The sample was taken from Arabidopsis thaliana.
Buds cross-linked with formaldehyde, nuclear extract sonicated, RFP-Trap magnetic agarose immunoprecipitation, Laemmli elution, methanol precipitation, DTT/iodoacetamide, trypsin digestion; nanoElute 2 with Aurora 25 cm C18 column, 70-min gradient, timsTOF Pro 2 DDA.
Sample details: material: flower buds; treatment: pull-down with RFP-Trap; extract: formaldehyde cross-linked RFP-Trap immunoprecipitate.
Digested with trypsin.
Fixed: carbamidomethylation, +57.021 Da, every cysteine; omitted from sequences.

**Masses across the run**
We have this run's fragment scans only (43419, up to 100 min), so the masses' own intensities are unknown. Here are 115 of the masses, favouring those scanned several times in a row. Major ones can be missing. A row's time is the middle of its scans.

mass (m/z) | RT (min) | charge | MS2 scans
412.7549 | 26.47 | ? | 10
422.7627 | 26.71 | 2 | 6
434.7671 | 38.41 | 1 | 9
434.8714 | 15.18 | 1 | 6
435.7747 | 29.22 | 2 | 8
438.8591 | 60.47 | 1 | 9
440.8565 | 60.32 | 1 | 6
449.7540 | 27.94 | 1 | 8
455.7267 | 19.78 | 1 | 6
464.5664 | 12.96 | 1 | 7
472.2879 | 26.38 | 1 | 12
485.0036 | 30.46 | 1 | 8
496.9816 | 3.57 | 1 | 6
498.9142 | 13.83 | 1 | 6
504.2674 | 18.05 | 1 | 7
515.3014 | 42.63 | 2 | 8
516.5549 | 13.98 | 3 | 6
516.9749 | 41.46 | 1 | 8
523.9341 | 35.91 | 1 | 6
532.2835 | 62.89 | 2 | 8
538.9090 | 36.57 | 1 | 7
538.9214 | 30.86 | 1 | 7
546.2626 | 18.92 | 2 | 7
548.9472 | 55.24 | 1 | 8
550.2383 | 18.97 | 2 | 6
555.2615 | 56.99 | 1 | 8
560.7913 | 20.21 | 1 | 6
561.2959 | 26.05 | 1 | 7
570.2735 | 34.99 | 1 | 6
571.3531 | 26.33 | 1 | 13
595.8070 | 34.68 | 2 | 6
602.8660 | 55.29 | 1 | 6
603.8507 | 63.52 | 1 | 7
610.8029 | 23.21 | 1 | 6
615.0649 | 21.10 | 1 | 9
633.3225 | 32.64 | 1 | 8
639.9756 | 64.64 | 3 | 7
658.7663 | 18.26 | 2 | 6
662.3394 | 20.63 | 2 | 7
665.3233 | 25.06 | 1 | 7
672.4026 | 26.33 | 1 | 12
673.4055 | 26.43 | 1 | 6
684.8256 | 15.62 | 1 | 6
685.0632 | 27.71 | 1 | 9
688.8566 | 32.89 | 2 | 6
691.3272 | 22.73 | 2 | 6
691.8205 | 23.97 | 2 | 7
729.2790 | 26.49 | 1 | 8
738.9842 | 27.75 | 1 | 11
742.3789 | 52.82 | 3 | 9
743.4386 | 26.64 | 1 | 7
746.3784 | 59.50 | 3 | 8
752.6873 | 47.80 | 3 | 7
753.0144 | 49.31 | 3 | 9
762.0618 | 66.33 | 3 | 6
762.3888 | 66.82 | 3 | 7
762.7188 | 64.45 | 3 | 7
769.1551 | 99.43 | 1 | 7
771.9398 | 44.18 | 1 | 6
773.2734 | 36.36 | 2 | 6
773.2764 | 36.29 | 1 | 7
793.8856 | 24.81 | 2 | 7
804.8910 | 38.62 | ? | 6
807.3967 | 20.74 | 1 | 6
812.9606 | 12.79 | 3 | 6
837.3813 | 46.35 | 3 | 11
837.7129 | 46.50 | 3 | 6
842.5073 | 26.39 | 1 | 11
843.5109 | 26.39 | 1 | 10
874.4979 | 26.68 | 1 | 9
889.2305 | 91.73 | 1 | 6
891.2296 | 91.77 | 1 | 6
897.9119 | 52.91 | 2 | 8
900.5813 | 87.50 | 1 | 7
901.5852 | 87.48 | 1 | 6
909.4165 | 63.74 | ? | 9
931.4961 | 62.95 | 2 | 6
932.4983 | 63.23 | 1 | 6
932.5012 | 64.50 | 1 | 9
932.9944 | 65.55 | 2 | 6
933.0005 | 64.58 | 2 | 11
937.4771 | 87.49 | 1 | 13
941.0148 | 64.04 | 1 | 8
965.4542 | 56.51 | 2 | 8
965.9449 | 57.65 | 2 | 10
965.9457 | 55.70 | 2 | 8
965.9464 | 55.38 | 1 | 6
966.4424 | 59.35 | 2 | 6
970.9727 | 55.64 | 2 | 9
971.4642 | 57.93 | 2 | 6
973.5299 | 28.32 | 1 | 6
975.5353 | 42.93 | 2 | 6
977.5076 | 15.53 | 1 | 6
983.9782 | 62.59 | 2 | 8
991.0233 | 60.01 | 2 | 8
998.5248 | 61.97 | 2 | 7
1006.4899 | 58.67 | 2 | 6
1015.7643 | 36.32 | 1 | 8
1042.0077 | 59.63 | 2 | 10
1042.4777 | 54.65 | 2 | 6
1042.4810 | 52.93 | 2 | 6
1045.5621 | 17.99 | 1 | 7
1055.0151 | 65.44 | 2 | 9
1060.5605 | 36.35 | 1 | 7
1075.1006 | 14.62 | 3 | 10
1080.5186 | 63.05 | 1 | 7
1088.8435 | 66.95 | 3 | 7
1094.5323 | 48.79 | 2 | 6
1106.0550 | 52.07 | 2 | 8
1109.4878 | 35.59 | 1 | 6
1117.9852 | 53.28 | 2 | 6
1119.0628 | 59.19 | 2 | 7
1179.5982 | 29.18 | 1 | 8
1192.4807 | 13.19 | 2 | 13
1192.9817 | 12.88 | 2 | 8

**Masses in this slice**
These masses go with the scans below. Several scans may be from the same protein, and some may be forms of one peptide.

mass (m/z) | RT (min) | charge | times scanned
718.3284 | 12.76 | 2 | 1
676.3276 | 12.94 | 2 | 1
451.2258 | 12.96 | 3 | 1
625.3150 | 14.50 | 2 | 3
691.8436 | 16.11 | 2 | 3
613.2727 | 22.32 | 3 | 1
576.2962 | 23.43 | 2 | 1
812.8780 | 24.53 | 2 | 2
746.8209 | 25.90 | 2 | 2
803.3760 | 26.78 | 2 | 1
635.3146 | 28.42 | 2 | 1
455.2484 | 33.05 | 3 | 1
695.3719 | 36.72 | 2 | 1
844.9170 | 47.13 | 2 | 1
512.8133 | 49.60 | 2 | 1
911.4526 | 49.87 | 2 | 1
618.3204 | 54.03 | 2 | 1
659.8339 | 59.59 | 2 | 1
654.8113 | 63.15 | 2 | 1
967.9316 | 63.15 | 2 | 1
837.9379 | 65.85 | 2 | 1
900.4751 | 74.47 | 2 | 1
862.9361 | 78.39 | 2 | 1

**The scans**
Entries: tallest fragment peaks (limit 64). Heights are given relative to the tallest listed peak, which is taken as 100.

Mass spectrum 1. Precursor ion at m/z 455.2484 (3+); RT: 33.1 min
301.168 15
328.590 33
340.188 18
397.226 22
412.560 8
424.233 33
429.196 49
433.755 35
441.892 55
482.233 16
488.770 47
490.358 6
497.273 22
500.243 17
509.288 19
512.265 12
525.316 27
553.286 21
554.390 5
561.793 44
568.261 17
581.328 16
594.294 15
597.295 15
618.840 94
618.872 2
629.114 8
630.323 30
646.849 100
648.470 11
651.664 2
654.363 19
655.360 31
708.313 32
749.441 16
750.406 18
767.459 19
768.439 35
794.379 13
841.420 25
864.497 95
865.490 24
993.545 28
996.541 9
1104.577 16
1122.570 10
What each peak is:
340.188 EPL internal
412.560 y10+++
424.233 y7-NH3++
482.233 b5-H2O+
497.273 y8++
500.243 b5+
525.316 y4+
553.286 y9-NH3++
561.793 y9++
581.328 PLEQI internal
597.295 b6+
646.849 y11++
654.363 y5+
749.441 y6-H2O+
750.406 y6-NH3+
864.497 y7+
993.545 y8+
1104.577 y9-H2O+
1122.570 y9+
Call: AGLEEPLEQIHK 0.99

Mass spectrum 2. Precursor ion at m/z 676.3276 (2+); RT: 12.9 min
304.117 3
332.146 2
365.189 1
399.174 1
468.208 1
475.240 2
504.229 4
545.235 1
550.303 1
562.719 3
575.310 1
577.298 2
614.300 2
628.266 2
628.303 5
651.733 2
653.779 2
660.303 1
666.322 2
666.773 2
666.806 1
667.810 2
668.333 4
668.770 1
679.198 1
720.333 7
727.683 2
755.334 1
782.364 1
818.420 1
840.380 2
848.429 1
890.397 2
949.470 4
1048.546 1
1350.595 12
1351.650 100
What each peak is:
304.117 b3+
365.189 b7++
475.240 y8++
504.229 b5+
667.810 prec-NH3++
720.333 y6+
848.429 y7+
949.470 y8+
1048.546 y9+
1351.650 prec+
Call: SDTVTKPTESMR 0.99

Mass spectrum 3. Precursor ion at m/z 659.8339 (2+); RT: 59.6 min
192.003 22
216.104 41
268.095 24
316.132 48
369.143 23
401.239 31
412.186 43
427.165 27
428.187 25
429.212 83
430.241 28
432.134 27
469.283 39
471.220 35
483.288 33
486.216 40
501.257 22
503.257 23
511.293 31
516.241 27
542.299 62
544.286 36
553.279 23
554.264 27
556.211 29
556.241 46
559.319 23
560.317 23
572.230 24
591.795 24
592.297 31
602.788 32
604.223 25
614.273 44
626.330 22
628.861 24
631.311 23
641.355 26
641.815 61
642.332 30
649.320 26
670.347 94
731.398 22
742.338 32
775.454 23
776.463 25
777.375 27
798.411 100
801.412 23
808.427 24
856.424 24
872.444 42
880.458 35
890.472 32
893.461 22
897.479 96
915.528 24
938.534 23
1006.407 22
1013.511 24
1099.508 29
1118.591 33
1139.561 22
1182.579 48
What each peak is:
316.132 b2+
429.212 b3+
542.299 b4+
631.311 y6-H2O+
649.320 y6+
670.347 b5+
777.375 y7+
798.411 b6+
872.444 y8-H2O+
880.458 b7-NH3+
890.472 y8+
897.479 b7+
1182.579 b10-NH3+
Call: WELLQQVNTST 0.99

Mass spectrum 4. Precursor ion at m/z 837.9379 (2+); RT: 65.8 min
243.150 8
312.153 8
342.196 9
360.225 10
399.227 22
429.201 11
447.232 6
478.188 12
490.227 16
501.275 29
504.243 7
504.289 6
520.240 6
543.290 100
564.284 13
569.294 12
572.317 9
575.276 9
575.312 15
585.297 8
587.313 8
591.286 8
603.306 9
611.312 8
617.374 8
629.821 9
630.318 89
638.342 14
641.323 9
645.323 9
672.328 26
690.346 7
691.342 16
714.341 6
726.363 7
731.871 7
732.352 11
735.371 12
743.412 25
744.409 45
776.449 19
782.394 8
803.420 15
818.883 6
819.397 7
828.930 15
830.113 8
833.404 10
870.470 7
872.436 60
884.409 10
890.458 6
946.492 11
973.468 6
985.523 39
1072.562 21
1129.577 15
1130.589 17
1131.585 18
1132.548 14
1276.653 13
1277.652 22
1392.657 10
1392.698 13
What each peak is:
312.153 PVD internal
399.227 b4+
429.201 y4-NH3+
543.290 y5+
585.297 b6-H2O+
603.306 b6+
629.821 y12-H2O++
630.318 y6+
672.328 b7-H2O+
690.346 b7+
731.871 y14++
743.412 y7+
803.420 b8+
828.930 prec-H2O++
872.436 y8+
985.523 y9+
1072.562 y10+
1129.577 y11+
1130.589 y11+ isotope
1131.585 y11+ 2nd isotope
1276.653 y12+
Call: LVADFGSLELSPVDGR 0.99

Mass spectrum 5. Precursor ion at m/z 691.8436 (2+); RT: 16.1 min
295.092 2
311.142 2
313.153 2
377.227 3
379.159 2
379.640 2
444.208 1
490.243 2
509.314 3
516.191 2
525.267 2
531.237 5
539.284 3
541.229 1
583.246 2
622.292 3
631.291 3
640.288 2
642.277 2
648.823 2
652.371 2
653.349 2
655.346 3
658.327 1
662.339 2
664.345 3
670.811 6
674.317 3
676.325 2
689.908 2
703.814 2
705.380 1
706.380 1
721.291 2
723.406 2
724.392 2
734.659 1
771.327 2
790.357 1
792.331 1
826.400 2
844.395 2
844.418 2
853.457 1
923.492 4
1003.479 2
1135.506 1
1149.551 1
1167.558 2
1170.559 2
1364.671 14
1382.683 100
What each peak is:
313.153 b3-H2O+
531.237 b5+
539.284 y4+
642.277 b6-H2O+
652.371 y5+
705.380 y6-H2O+
706.380 y6-NH3+
723.406 y6+
826.400 b8-H2O+
844.395 b8+
923.492 y8+
1135.506 b10+
1149.551 y10-H2O+
1167.558 y10+
1382.683 prec+
Call: SKDEAEALYQTK 0.90

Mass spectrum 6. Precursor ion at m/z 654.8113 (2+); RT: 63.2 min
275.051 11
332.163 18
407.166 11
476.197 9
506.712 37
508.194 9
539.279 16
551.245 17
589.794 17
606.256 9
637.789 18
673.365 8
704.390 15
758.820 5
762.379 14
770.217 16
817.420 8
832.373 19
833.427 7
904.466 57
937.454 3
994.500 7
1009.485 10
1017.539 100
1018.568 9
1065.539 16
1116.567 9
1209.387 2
What each peak is:
476.197 b4+
704.390 y6+
833.427 y7+
904.466 y8+
1017.539 y9+
Call: MCLAELLDESK 0.90

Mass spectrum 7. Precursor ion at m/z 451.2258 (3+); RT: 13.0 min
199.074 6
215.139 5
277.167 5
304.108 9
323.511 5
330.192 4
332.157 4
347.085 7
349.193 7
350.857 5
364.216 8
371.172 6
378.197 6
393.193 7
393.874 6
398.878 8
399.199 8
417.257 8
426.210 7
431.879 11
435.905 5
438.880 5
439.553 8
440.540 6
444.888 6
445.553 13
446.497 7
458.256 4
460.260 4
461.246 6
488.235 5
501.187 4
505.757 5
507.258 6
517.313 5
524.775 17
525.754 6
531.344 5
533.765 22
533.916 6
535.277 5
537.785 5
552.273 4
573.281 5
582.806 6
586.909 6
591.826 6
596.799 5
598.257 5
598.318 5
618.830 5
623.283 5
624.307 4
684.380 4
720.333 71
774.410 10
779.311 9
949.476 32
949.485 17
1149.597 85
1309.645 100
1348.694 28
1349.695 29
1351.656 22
Same neutral mass as scan 2, at another charge and at about the same time. Recurring here: scan 2's b3+, y6+ and y8+.
What each peak is:
304.108 b3+
393.193 y3+
445.553 prec-NH3+++
524.775 y9++
623.283 y5+
624.307 y11-NH3++
720.333 y6+
949.476 y8+
1149.597 y10+
1351.656 prec+
Call: SDTVTKPTESMR 0.98

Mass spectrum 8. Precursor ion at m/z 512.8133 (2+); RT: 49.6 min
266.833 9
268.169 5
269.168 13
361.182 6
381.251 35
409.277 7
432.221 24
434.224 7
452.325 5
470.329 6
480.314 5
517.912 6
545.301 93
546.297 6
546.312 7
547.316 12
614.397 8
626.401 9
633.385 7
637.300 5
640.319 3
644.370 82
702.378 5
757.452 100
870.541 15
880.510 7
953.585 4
What each peak is:
268.169 b3+
361.182 y3+
381.251 b4+
432.221 y4+
452.325 a5+
480.314 b5+
545.301 y5+
644.370 y6+
757.452 y7+
870.541 y8+
Call: [Delta:H(2)C(2)]-AGIIVLAEGR 0.80

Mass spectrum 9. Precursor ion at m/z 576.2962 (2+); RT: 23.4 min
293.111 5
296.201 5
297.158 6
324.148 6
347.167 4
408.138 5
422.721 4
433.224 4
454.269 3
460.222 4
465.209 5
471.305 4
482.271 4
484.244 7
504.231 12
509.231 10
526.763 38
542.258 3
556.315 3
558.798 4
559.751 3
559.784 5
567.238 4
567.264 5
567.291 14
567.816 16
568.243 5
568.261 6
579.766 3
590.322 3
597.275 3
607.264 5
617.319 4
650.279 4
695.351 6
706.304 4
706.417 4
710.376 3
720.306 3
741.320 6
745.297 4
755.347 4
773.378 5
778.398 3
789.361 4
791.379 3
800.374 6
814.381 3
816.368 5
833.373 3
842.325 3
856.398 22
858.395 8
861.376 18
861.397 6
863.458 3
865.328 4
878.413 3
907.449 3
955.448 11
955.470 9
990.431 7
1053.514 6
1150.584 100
What each peak is:
296.201 b3+
454.269 b5+
526.763 y10++
567.291 prec-H2O++
597.275 y5+
856.398 y8+
955.470 y9+
Call: VPVGTTAYMGR 0.98

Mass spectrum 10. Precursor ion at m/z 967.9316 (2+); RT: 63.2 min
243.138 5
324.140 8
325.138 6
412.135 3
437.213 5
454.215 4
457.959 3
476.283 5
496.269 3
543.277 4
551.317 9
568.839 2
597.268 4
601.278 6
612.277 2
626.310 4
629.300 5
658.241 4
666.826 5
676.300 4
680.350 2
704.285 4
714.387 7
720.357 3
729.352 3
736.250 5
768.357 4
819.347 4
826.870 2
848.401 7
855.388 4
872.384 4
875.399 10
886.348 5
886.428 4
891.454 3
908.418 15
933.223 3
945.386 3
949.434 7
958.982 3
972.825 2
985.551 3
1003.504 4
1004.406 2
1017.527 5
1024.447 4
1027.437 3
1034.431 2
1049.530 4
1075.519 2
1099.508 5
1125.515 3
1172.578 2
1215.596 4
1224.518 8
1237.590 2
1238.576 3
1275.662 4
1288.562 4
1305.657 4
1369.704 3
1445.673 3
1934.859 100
What each peak is:
454.215 y3+
612.277 b6+
768.357 b8+
855.388 b9+
908.418 y7+
1027.437 b11+
1224.518 y11+
1237.590 b13+
1934.859 prec+
Call: WPGAEAVGSGDPLEDFCK 0.90

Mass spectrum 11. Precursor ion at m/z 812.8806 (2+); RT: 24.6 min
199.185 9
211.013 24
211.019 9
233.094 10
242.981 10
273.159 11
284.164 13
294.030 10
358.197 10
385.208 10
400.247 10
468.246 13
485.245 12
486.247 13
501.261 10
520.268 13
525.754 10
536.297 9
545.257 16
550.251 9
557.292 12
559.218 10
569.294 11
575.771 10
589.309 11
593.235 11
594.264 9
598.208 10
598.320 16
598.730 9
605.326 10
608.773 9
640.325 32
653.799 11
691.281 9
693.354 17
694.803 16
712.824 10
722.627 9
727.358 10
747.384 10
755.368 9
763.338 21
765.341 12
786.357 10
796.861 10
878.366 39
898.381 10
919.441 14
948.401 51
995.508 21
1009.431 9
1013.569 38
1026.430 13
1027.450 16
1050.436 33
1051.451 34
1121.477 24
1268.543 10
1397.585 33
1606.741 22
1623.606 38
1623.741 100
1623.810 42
What each peak is:
284.164 b3-H2O+
385.208 b4-H2O+
486.247 b5-H2O+
557.292 b6-H2O+
593.235 y4+
712.824 y13++
747.384 b8+
763.338 y6+
878.366 y7+
919.441 b10+
1050.436 y9+
1121.477 y10+
Call: SLTTTATADGIEECR 0.99

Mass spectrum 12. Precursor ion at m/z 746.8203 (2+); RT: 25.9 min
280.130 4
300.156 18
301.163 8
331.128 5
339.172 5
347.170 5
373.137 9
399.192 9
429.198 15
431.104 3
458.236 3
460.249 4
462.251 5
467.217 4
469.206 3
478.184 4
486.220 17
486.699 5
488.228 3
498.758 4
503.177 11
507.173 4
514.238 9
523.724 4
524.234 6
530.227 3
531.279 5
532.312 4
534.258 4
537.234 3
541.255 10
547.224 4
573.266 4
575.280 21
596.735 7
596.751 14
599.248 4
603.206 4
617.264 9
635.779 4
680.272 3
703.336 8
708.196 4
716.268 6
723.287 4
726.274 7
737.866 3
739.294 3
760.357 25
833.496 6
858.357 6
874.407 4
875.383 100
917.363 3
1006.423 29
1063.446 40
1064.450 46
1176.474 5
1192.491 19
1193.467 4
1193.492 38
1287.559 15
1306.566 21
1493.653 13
What each peak is:
300.156 b3+
347.170 y3+
429.198 b4+
460.249 y4+
486.220 b5+
523.724 y10-NH3++
575.280 y5+
596.751 y11++
599.248 b6-H2O+
617.264 b6+
703.336 y6+
760.357 y7+
858.357 y8-NH3+
875.383 y8+
917.363 b9+
1006.423 y9+
1063.446 y10+
1064.450 y10+ isotope
1192.491 y11+
1193.492 y11+ isotope
1287.559 y12-H2O+
Call: DAIEGMN[Deamidated]GQDLDGR at M+1 0.90

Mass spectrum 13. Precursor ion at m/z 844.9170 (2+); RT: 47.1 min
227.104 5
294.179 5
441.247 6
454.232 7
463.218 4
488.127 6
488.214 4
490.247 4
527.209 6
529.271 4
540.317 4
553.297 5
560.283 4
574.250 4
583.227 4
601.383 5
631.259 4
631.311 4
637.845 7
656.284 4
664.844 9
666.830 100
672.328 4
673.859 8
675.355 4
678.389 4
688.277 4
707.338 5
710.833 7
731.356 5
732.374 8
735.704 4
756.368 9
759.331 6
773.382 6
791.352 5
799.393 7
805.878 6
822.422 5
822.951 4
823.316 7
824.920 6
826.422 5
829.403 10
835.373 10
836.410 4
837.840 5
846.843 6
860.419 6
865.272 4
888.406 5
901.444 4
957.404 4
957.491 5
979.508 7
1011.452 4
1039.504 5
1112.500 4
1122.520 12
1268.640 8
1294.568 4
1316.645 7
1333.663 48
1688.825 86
What each peak is:
454.232 b5+
560.283 y5+
631.311 y6+
666.830 y12++
731.356 y13++
732.374 y7+
829.403 b8+
836.410 prec-NH3++
860.419 y8+
1122.520 y10+
1688.825 prec+
Call: GGLEPIN[Deamidated]FQTAADQAR 0.95

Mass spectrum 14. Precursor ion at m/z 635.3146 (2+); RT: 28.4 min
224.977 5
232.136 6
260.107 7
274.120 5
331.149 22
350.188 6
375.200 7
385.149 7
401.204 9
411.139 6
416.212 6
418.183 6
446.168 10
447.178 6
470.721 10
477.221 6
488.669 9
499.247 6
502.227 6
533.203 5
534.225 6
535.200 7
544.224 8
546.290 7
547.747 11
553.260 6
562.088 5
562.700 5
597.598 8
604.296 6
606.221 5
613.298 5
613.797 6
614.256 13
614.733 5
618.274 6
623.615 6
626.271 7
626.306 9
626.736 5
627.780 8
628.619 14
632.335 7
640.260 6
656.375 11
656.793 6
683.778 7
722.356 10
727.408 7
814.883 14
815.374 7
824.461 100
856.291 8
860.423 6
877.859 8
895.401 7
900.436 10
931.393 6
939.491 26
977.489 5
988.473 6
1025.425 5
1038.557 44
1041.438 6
What each peak is:
232.136 y2+
331.149 b3+
446.168 b4+
614.256 b6+
626.306 prec-H2O++
656.375 y6+
727.408 y7+
824.461 y8+
939.491 y9+
1038.557 y10+
Call: ACVDPAPVIDGR 0.99

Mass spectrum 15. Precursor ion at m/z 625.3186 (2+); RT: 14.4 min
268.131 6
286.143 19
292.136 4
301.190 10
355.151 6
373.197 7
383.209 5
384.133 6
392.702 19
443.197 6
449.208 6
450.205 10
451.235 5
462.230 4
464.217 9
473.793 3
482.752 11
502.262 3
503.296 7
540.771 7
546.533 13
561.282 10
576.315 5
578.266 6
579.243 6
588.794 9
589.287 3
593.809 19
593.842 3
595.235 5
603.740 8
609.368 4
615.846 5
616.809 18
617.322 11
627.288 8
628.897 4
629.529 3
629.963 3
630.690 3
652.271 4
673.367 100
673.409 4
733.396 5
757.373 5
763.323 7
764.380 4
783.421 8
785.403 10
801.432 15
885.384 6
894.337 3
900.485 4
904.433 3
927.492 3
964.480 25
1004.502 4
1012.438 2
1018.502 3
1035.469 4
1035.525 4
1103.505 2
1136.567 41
What each peak is:
268.131 b3-H2O+
286.143 b3+
301.190 y3+
392.702 y7-NH3++
449.208 b4+
482.752 y8++
576.315 y5+
609.368 y6-CH4SO+
616.809 prec-NH3++
673.367 y6+
801.432 y7+
900.485 y8-CH4SO+
964.480 y8+
1018.502 y9-NH3+
1035.525 y9+
1103.505 b10+
1136.567 y10+
Call: [Acetyl]-ATAYQPM[Oxidation]KPGK 0.99

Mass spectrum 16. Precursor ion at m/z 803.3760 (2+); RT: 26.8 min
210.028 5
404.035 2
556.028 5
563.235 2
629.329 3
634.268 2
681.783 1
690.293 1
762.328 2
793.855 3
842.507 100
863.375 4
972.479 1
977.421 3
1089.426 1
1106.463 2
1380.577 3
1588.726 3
What each peak is:
563.235 y5+
629.329 b5+
634.268 y6+
681.783 y12-NH3++
690.293 y12++
762.328 y7+
863.375 y8+
972.479 b8+
977.421 y9+
1089.426 y10-NH3+
1106.463 y10+
Call: LICLENTQANCGGR 0.99

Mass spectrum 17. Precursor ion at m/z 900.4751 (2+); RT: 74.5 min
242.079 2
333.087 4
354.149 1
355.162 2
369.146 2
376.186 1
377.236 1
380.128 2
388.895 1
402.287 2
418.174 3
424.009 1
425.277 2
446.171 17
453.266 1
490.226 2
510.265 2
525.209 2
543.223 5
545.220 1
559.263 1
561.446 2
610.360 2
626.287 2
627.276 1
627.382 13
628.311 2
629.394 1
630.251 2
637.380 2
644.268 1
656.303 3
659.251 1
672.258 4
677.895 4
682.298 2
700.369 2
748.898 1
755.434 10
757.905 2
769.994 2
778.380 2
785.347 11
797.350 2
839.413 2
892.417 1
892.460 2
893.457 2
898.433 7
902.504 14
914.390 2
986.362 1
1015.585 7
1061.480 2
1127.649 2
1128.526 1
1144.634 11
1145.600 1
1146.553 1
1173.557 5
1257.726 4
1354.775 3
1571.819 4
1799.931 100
What each peak is:
333.087 N[Deamidated]GC internal
355.162 QPE internal
418.174 a4+
446.171 b4+
525.209 b5-H2O+
543.223 b5+
610.360 y5-NH3+
627.382 y5+
628.311 a6+
656.303 b6+
677.895 y11++
748.898 y12-H2O++
755.434 y6+
757.905 y12++
785.347 b7+
898.433 b8+
902.504 y7+
1015.585 y8+
1144.634 y9+
1173.557 b10+
1257.726 y10+
1354.775 y11+
1571.819 y13+
1799.931 prec+
Call: LN[Deamidated]GCPIELFQPEILR 0.98

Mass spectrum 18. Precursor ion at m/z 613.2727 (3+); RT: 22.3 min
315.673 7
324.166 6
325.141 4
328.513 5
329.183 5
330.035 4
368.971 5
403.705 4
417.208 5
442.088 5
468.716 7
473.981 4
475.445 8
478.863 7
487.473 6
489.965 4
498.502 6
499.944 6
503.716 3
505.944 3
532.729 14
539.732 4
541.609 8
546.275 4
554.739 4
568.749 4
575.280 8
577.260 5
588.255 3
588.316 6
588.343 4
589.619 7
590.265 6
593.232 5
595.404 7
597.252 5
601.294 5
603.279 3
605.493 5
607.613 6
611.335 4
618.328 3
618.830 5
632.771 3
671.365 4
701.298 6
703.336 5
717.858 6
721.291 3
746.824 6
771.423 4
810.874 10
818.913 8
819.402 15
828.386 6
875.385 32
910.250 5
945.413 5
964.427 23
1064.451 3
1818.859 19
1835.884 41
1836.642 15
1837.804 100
What each peak is:
503.716 y9++
539.732 b10++
575.280 y5+
703.336 y6+
875.385 y8+
945.413 b9-H2O+
1837.804 prec+
Call: AM[Oxidation]KDAIEGMN[Deamidated]GQDLDGR 0.35; alternatively AMKDAIEGM[Oxidation]N[Deamidated]GQDLDGR 0.20
The fragments leave the site open.

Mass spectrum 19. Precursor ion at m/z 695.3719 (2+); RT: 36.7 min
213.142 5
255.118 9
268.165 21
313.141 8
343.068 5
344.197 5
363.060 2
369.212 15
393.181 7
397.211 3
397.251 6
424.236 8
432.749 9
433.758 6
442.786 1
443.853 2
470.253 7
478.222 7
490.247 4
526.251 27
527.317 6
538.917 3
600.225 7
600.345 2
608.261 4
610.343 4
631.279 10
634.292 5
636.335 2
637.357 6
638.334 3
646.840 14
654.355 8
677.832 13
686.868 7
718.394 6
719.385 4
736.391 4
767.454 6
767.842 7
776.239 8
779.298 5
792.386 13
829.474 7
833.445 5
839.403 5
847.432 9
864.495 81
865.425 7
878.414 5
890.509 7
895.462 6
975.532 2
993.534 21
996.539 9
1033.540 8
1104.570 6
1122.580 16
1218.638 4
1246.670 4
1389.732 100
Against scan 1, this peptide measures about 26.01 Da heavier. Recurring here: scan 1's y5+, y7+, y8+, y9+ and y11++. Moved by the same mass: that scan's b5+ to 526.251.
What each peak is:
268.165 b3+
369.212 a4+
397.211 b4+
397.251 y3+
424.236 y7-NH3++
432.749 y7++
526.251 b5+
636.335 y5-H2O+
638.334 y11-NH3++
646.840 y11++
654.355 y5+
686.868 prec-NH3++
736.391 b7+
767.454 y6+
847.432 b8-H2O+
864.495 y7+
865.425 b8+
975.532 y8-H2O+
993.534 y8+
1104.570 y9-H2O+
1122.580 y9+
1218.638 y10-NH3+
1389.732 prec+
Call: [Delta:H(2)C(2)]-AGLEEPLEQIHK 0.85

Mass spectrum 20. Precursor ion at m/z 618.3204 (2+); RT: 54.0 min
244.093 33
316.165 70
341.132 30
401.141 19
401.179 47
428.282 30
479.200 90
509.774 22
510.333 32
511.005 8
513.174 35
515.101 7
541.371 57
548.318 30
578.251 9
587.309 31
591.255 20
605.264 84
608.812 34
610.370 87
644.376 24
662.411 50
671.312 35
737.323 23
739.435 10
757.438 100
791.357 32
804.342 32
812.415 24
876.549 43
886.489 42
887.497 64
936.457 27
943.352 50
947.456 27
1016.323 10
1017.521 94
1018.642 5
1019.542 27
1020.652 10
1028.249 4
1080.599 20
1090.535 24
What each peak is:
428.282 y4+
479.200 b4+
541.371 y5+
739.435 y7-H2O+
757.438 y7+
886.489 y8+
1017.521 y9+
Call: AFMESELPALK 0.99

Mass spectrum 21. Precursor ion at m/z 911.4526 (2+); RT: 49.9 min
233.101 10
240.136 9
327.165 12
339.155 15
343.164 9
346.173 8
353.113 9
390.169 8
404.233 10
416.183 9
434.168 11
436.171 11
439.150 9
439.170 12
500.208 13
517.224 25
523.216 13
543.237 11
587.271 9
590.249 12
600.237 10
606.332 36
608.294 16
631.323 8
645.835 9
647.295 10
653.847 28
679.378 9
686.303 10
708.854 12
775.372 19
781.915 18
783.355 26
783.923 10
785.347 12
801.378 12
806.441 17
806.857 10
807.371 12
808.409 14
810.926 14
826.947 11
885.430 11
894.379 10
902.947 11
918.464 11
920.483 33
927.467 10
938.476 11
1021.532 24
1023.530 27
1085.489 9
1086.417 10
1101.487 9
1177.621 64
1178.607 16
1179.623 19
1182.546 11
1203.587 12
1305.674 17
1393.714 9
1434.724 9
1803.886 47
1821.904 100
What each peak is:
517.224 b6+
606.332 y5+
781.915 y15++
783.355 b9-H2O+
801.378 b9+
806.441 y7+
902.947 prec-NH3++
920.483 y8+
1021.532 y9+
1085.489 b12-H2O+
1177.621 y11+
1305.674 y12+
1821.904 prec+
Call: DSGIGSQGVTNSINLMTK 0.90

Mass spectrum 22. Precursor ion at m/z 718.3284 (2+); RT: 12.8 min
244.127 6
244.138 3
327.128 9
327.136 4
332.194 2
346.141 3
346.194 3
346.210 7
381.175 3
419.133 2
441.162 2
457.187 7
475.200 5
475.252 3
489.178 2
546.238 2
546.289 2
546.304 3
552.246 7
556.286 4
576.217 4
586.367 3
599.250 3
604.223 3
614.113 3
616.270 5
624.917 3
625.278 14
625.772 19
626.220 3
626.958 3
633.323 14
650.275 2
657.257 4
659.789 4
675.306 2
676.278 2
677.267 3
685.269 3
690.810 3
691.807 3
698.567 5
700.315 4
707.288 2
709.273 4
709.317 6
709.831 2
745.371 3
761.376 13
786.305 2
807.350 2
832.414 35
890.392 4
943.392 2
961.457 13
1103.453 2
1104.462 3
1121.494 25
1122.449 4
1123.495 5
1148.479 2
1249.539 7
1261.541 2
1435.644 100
What each peak is:
244.127 b3+
346.210 y4+
457.187 b5-H2O+
475.200 b5+
475.252 y5+
489.178 CEAQ internal
546.289 y6+
552.246 y11-H2O++
616.270 y13-H2O++
625.278 y13++
633.323 y7+
657.257 b7-H2O+
709.317 prec-H2O++
761.376 y8+
786.305 b8-NH3+
832.414 y9+
943.392 b10-H2O+
961.457 y10+
1104.462 y11-NH3+
1121.494 y11+
1249.539 y13+
1435.644 prec+
Call: SVGACEAQSAEGAAK 0.99

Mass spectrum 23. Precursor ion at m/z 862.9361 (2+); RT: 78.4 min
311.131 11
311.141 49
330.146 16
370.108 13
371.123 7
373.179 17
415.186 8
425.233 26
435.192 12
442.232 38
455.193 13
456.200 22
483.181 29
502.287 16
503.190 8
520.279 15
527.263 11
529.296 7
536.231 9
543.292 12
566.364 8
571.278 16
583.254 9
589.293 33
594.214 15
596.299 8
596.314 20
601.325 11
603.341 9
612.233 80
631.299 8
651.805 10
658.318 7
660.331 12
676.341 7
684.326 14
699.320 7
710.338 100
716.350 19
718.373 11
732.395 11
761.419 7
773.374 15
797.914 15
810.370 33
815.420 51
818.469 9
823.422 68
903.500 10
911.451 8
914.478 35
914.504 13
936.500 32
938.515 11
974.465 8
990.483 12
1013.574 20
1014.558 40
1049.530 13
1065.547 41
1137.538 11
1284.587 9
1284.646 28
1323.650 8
What each peak is:
311.131 b4-H2O+
415.186 LDGE internal
442.232 b5+
520.279 y4-H2O+
571.278 b6-H2O+
589.293 b6+
660.331 b7+
710.338 y6+
718.373 y13-H2O++
797.914 y15-NH3++
823.422 y7+
936.500 y8+
1065.547 y9+
Call: [Acetyl]-AGTGLFAEILDGEVYK 0.90

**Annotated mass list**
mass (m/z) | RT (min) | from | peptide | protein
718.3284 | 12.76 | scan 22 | SVGACEAQSAEGAAK | REC2
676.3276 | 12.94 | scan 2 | SDTVTKPTESMR | THA2
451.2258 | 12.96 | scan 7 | SDTVTKPTESMR | THA2
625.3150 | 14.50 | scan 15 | [Acetyl]-ATAYQPM[Oxidation]KPGK | RPS20A
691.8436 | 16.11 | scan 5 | SKDEAEALYQTK | -
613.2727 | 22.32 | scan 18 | AM[Oxidation]KDAIEGMN[Deamidated]GQDLDGR (only a guess) | RBG7, if the peptide is right
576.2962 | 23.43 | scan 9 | VPVGTTAYMGR | ACX1
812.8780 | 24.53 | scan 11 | SLTTTATADGIEECR | ACX1
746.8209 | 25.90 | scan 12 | DAIEGMN[Deamidated]GQDLDGR at M+1 | RBG7
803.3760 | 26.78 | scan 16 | LICLENTQANCGGR | THA2
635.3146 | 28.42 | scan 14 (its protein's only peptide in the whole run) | ACVDPAPVIDGR | RRM domain-containing protein (A0A5S9WLI5) (rests on one peptide)
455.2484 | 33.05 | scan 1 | AGLEEPLEQIHK | RPS20A
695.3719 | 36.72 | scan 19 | [Delta:H(2)C(2)]-AGLEEPLEQIHK | RPS20A
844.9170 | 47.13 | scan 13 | GGLEPIN[Deamidated]FQTAADQAR | SERPINB14 of Gallus gallus, a contaminant
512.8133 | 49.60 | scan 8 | [Delta:H(2)C(2)]-AGIIVLAEGR (uncertain) | SAHH1, if the peptide is right
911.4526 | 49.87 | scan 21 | DSGIGSQGVTNSINLMTK | ALDH11A3
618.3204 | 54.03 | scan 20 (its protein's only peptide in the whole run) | AFMESELPALK | Large ribosomal subunit protein mL43 (F4J9E4) (rests on one peptide)
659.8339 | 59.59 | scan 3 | WELLQQVNTST | -
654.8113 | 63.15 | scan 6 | MCLAELLDESK | MURE
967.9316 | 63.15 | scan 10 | WPGAEAVGSGDPLEDFCK | GAPB
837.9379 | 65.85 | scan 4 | LVADFGSLELSPVDGR | REC2 (or a close relative)
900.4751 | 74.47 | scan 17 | LN[Deamidated]GCPIELFQPEILR | RPS16A (or a close relative)
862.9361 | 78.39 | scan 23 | [Acetyl]-AGTGLFAEILDGEVYK | ALDH11A3

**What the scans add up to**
- Scans 1, 15 and 19: 2 peptides of Small ribosomal subunit protein uS10z/uS10x (RPS20A, P49200). These scans cover residues 2-24 of its 124 residues.
- Scans 2, 7 and 16: 2 peptides of Probable low-specificity L-threonine aldolase 2 (THA2, Q9FPH3). These scans cover residues 14-25 and 143-156 of its 355 residues.
- Scans 4 and 22: 2 peptides of Protein REDUCED CHLOROPLAST COVERAGE 2 (REC2, F4JKH6). These scans cover residues 175-189 and 715-730 of its 1819 residues. 1 of the peptides could also come from a close relative.
- Scans 9 and 11: 2 peptides of Peroxisomal acyl-coenzyme A oxidase 1 (ACX1, O65202). These scans cover residues 382-396 and 450-460 of its 664 residues.
- Scans 21 and 23: 2 peptides of NADP-dependent glyceraldehyde-3-phosphate dehydrogenase (ALDH11A3, Q1WIQ6). These scans cover residues 2-17 and 463-480 of its 496 residues.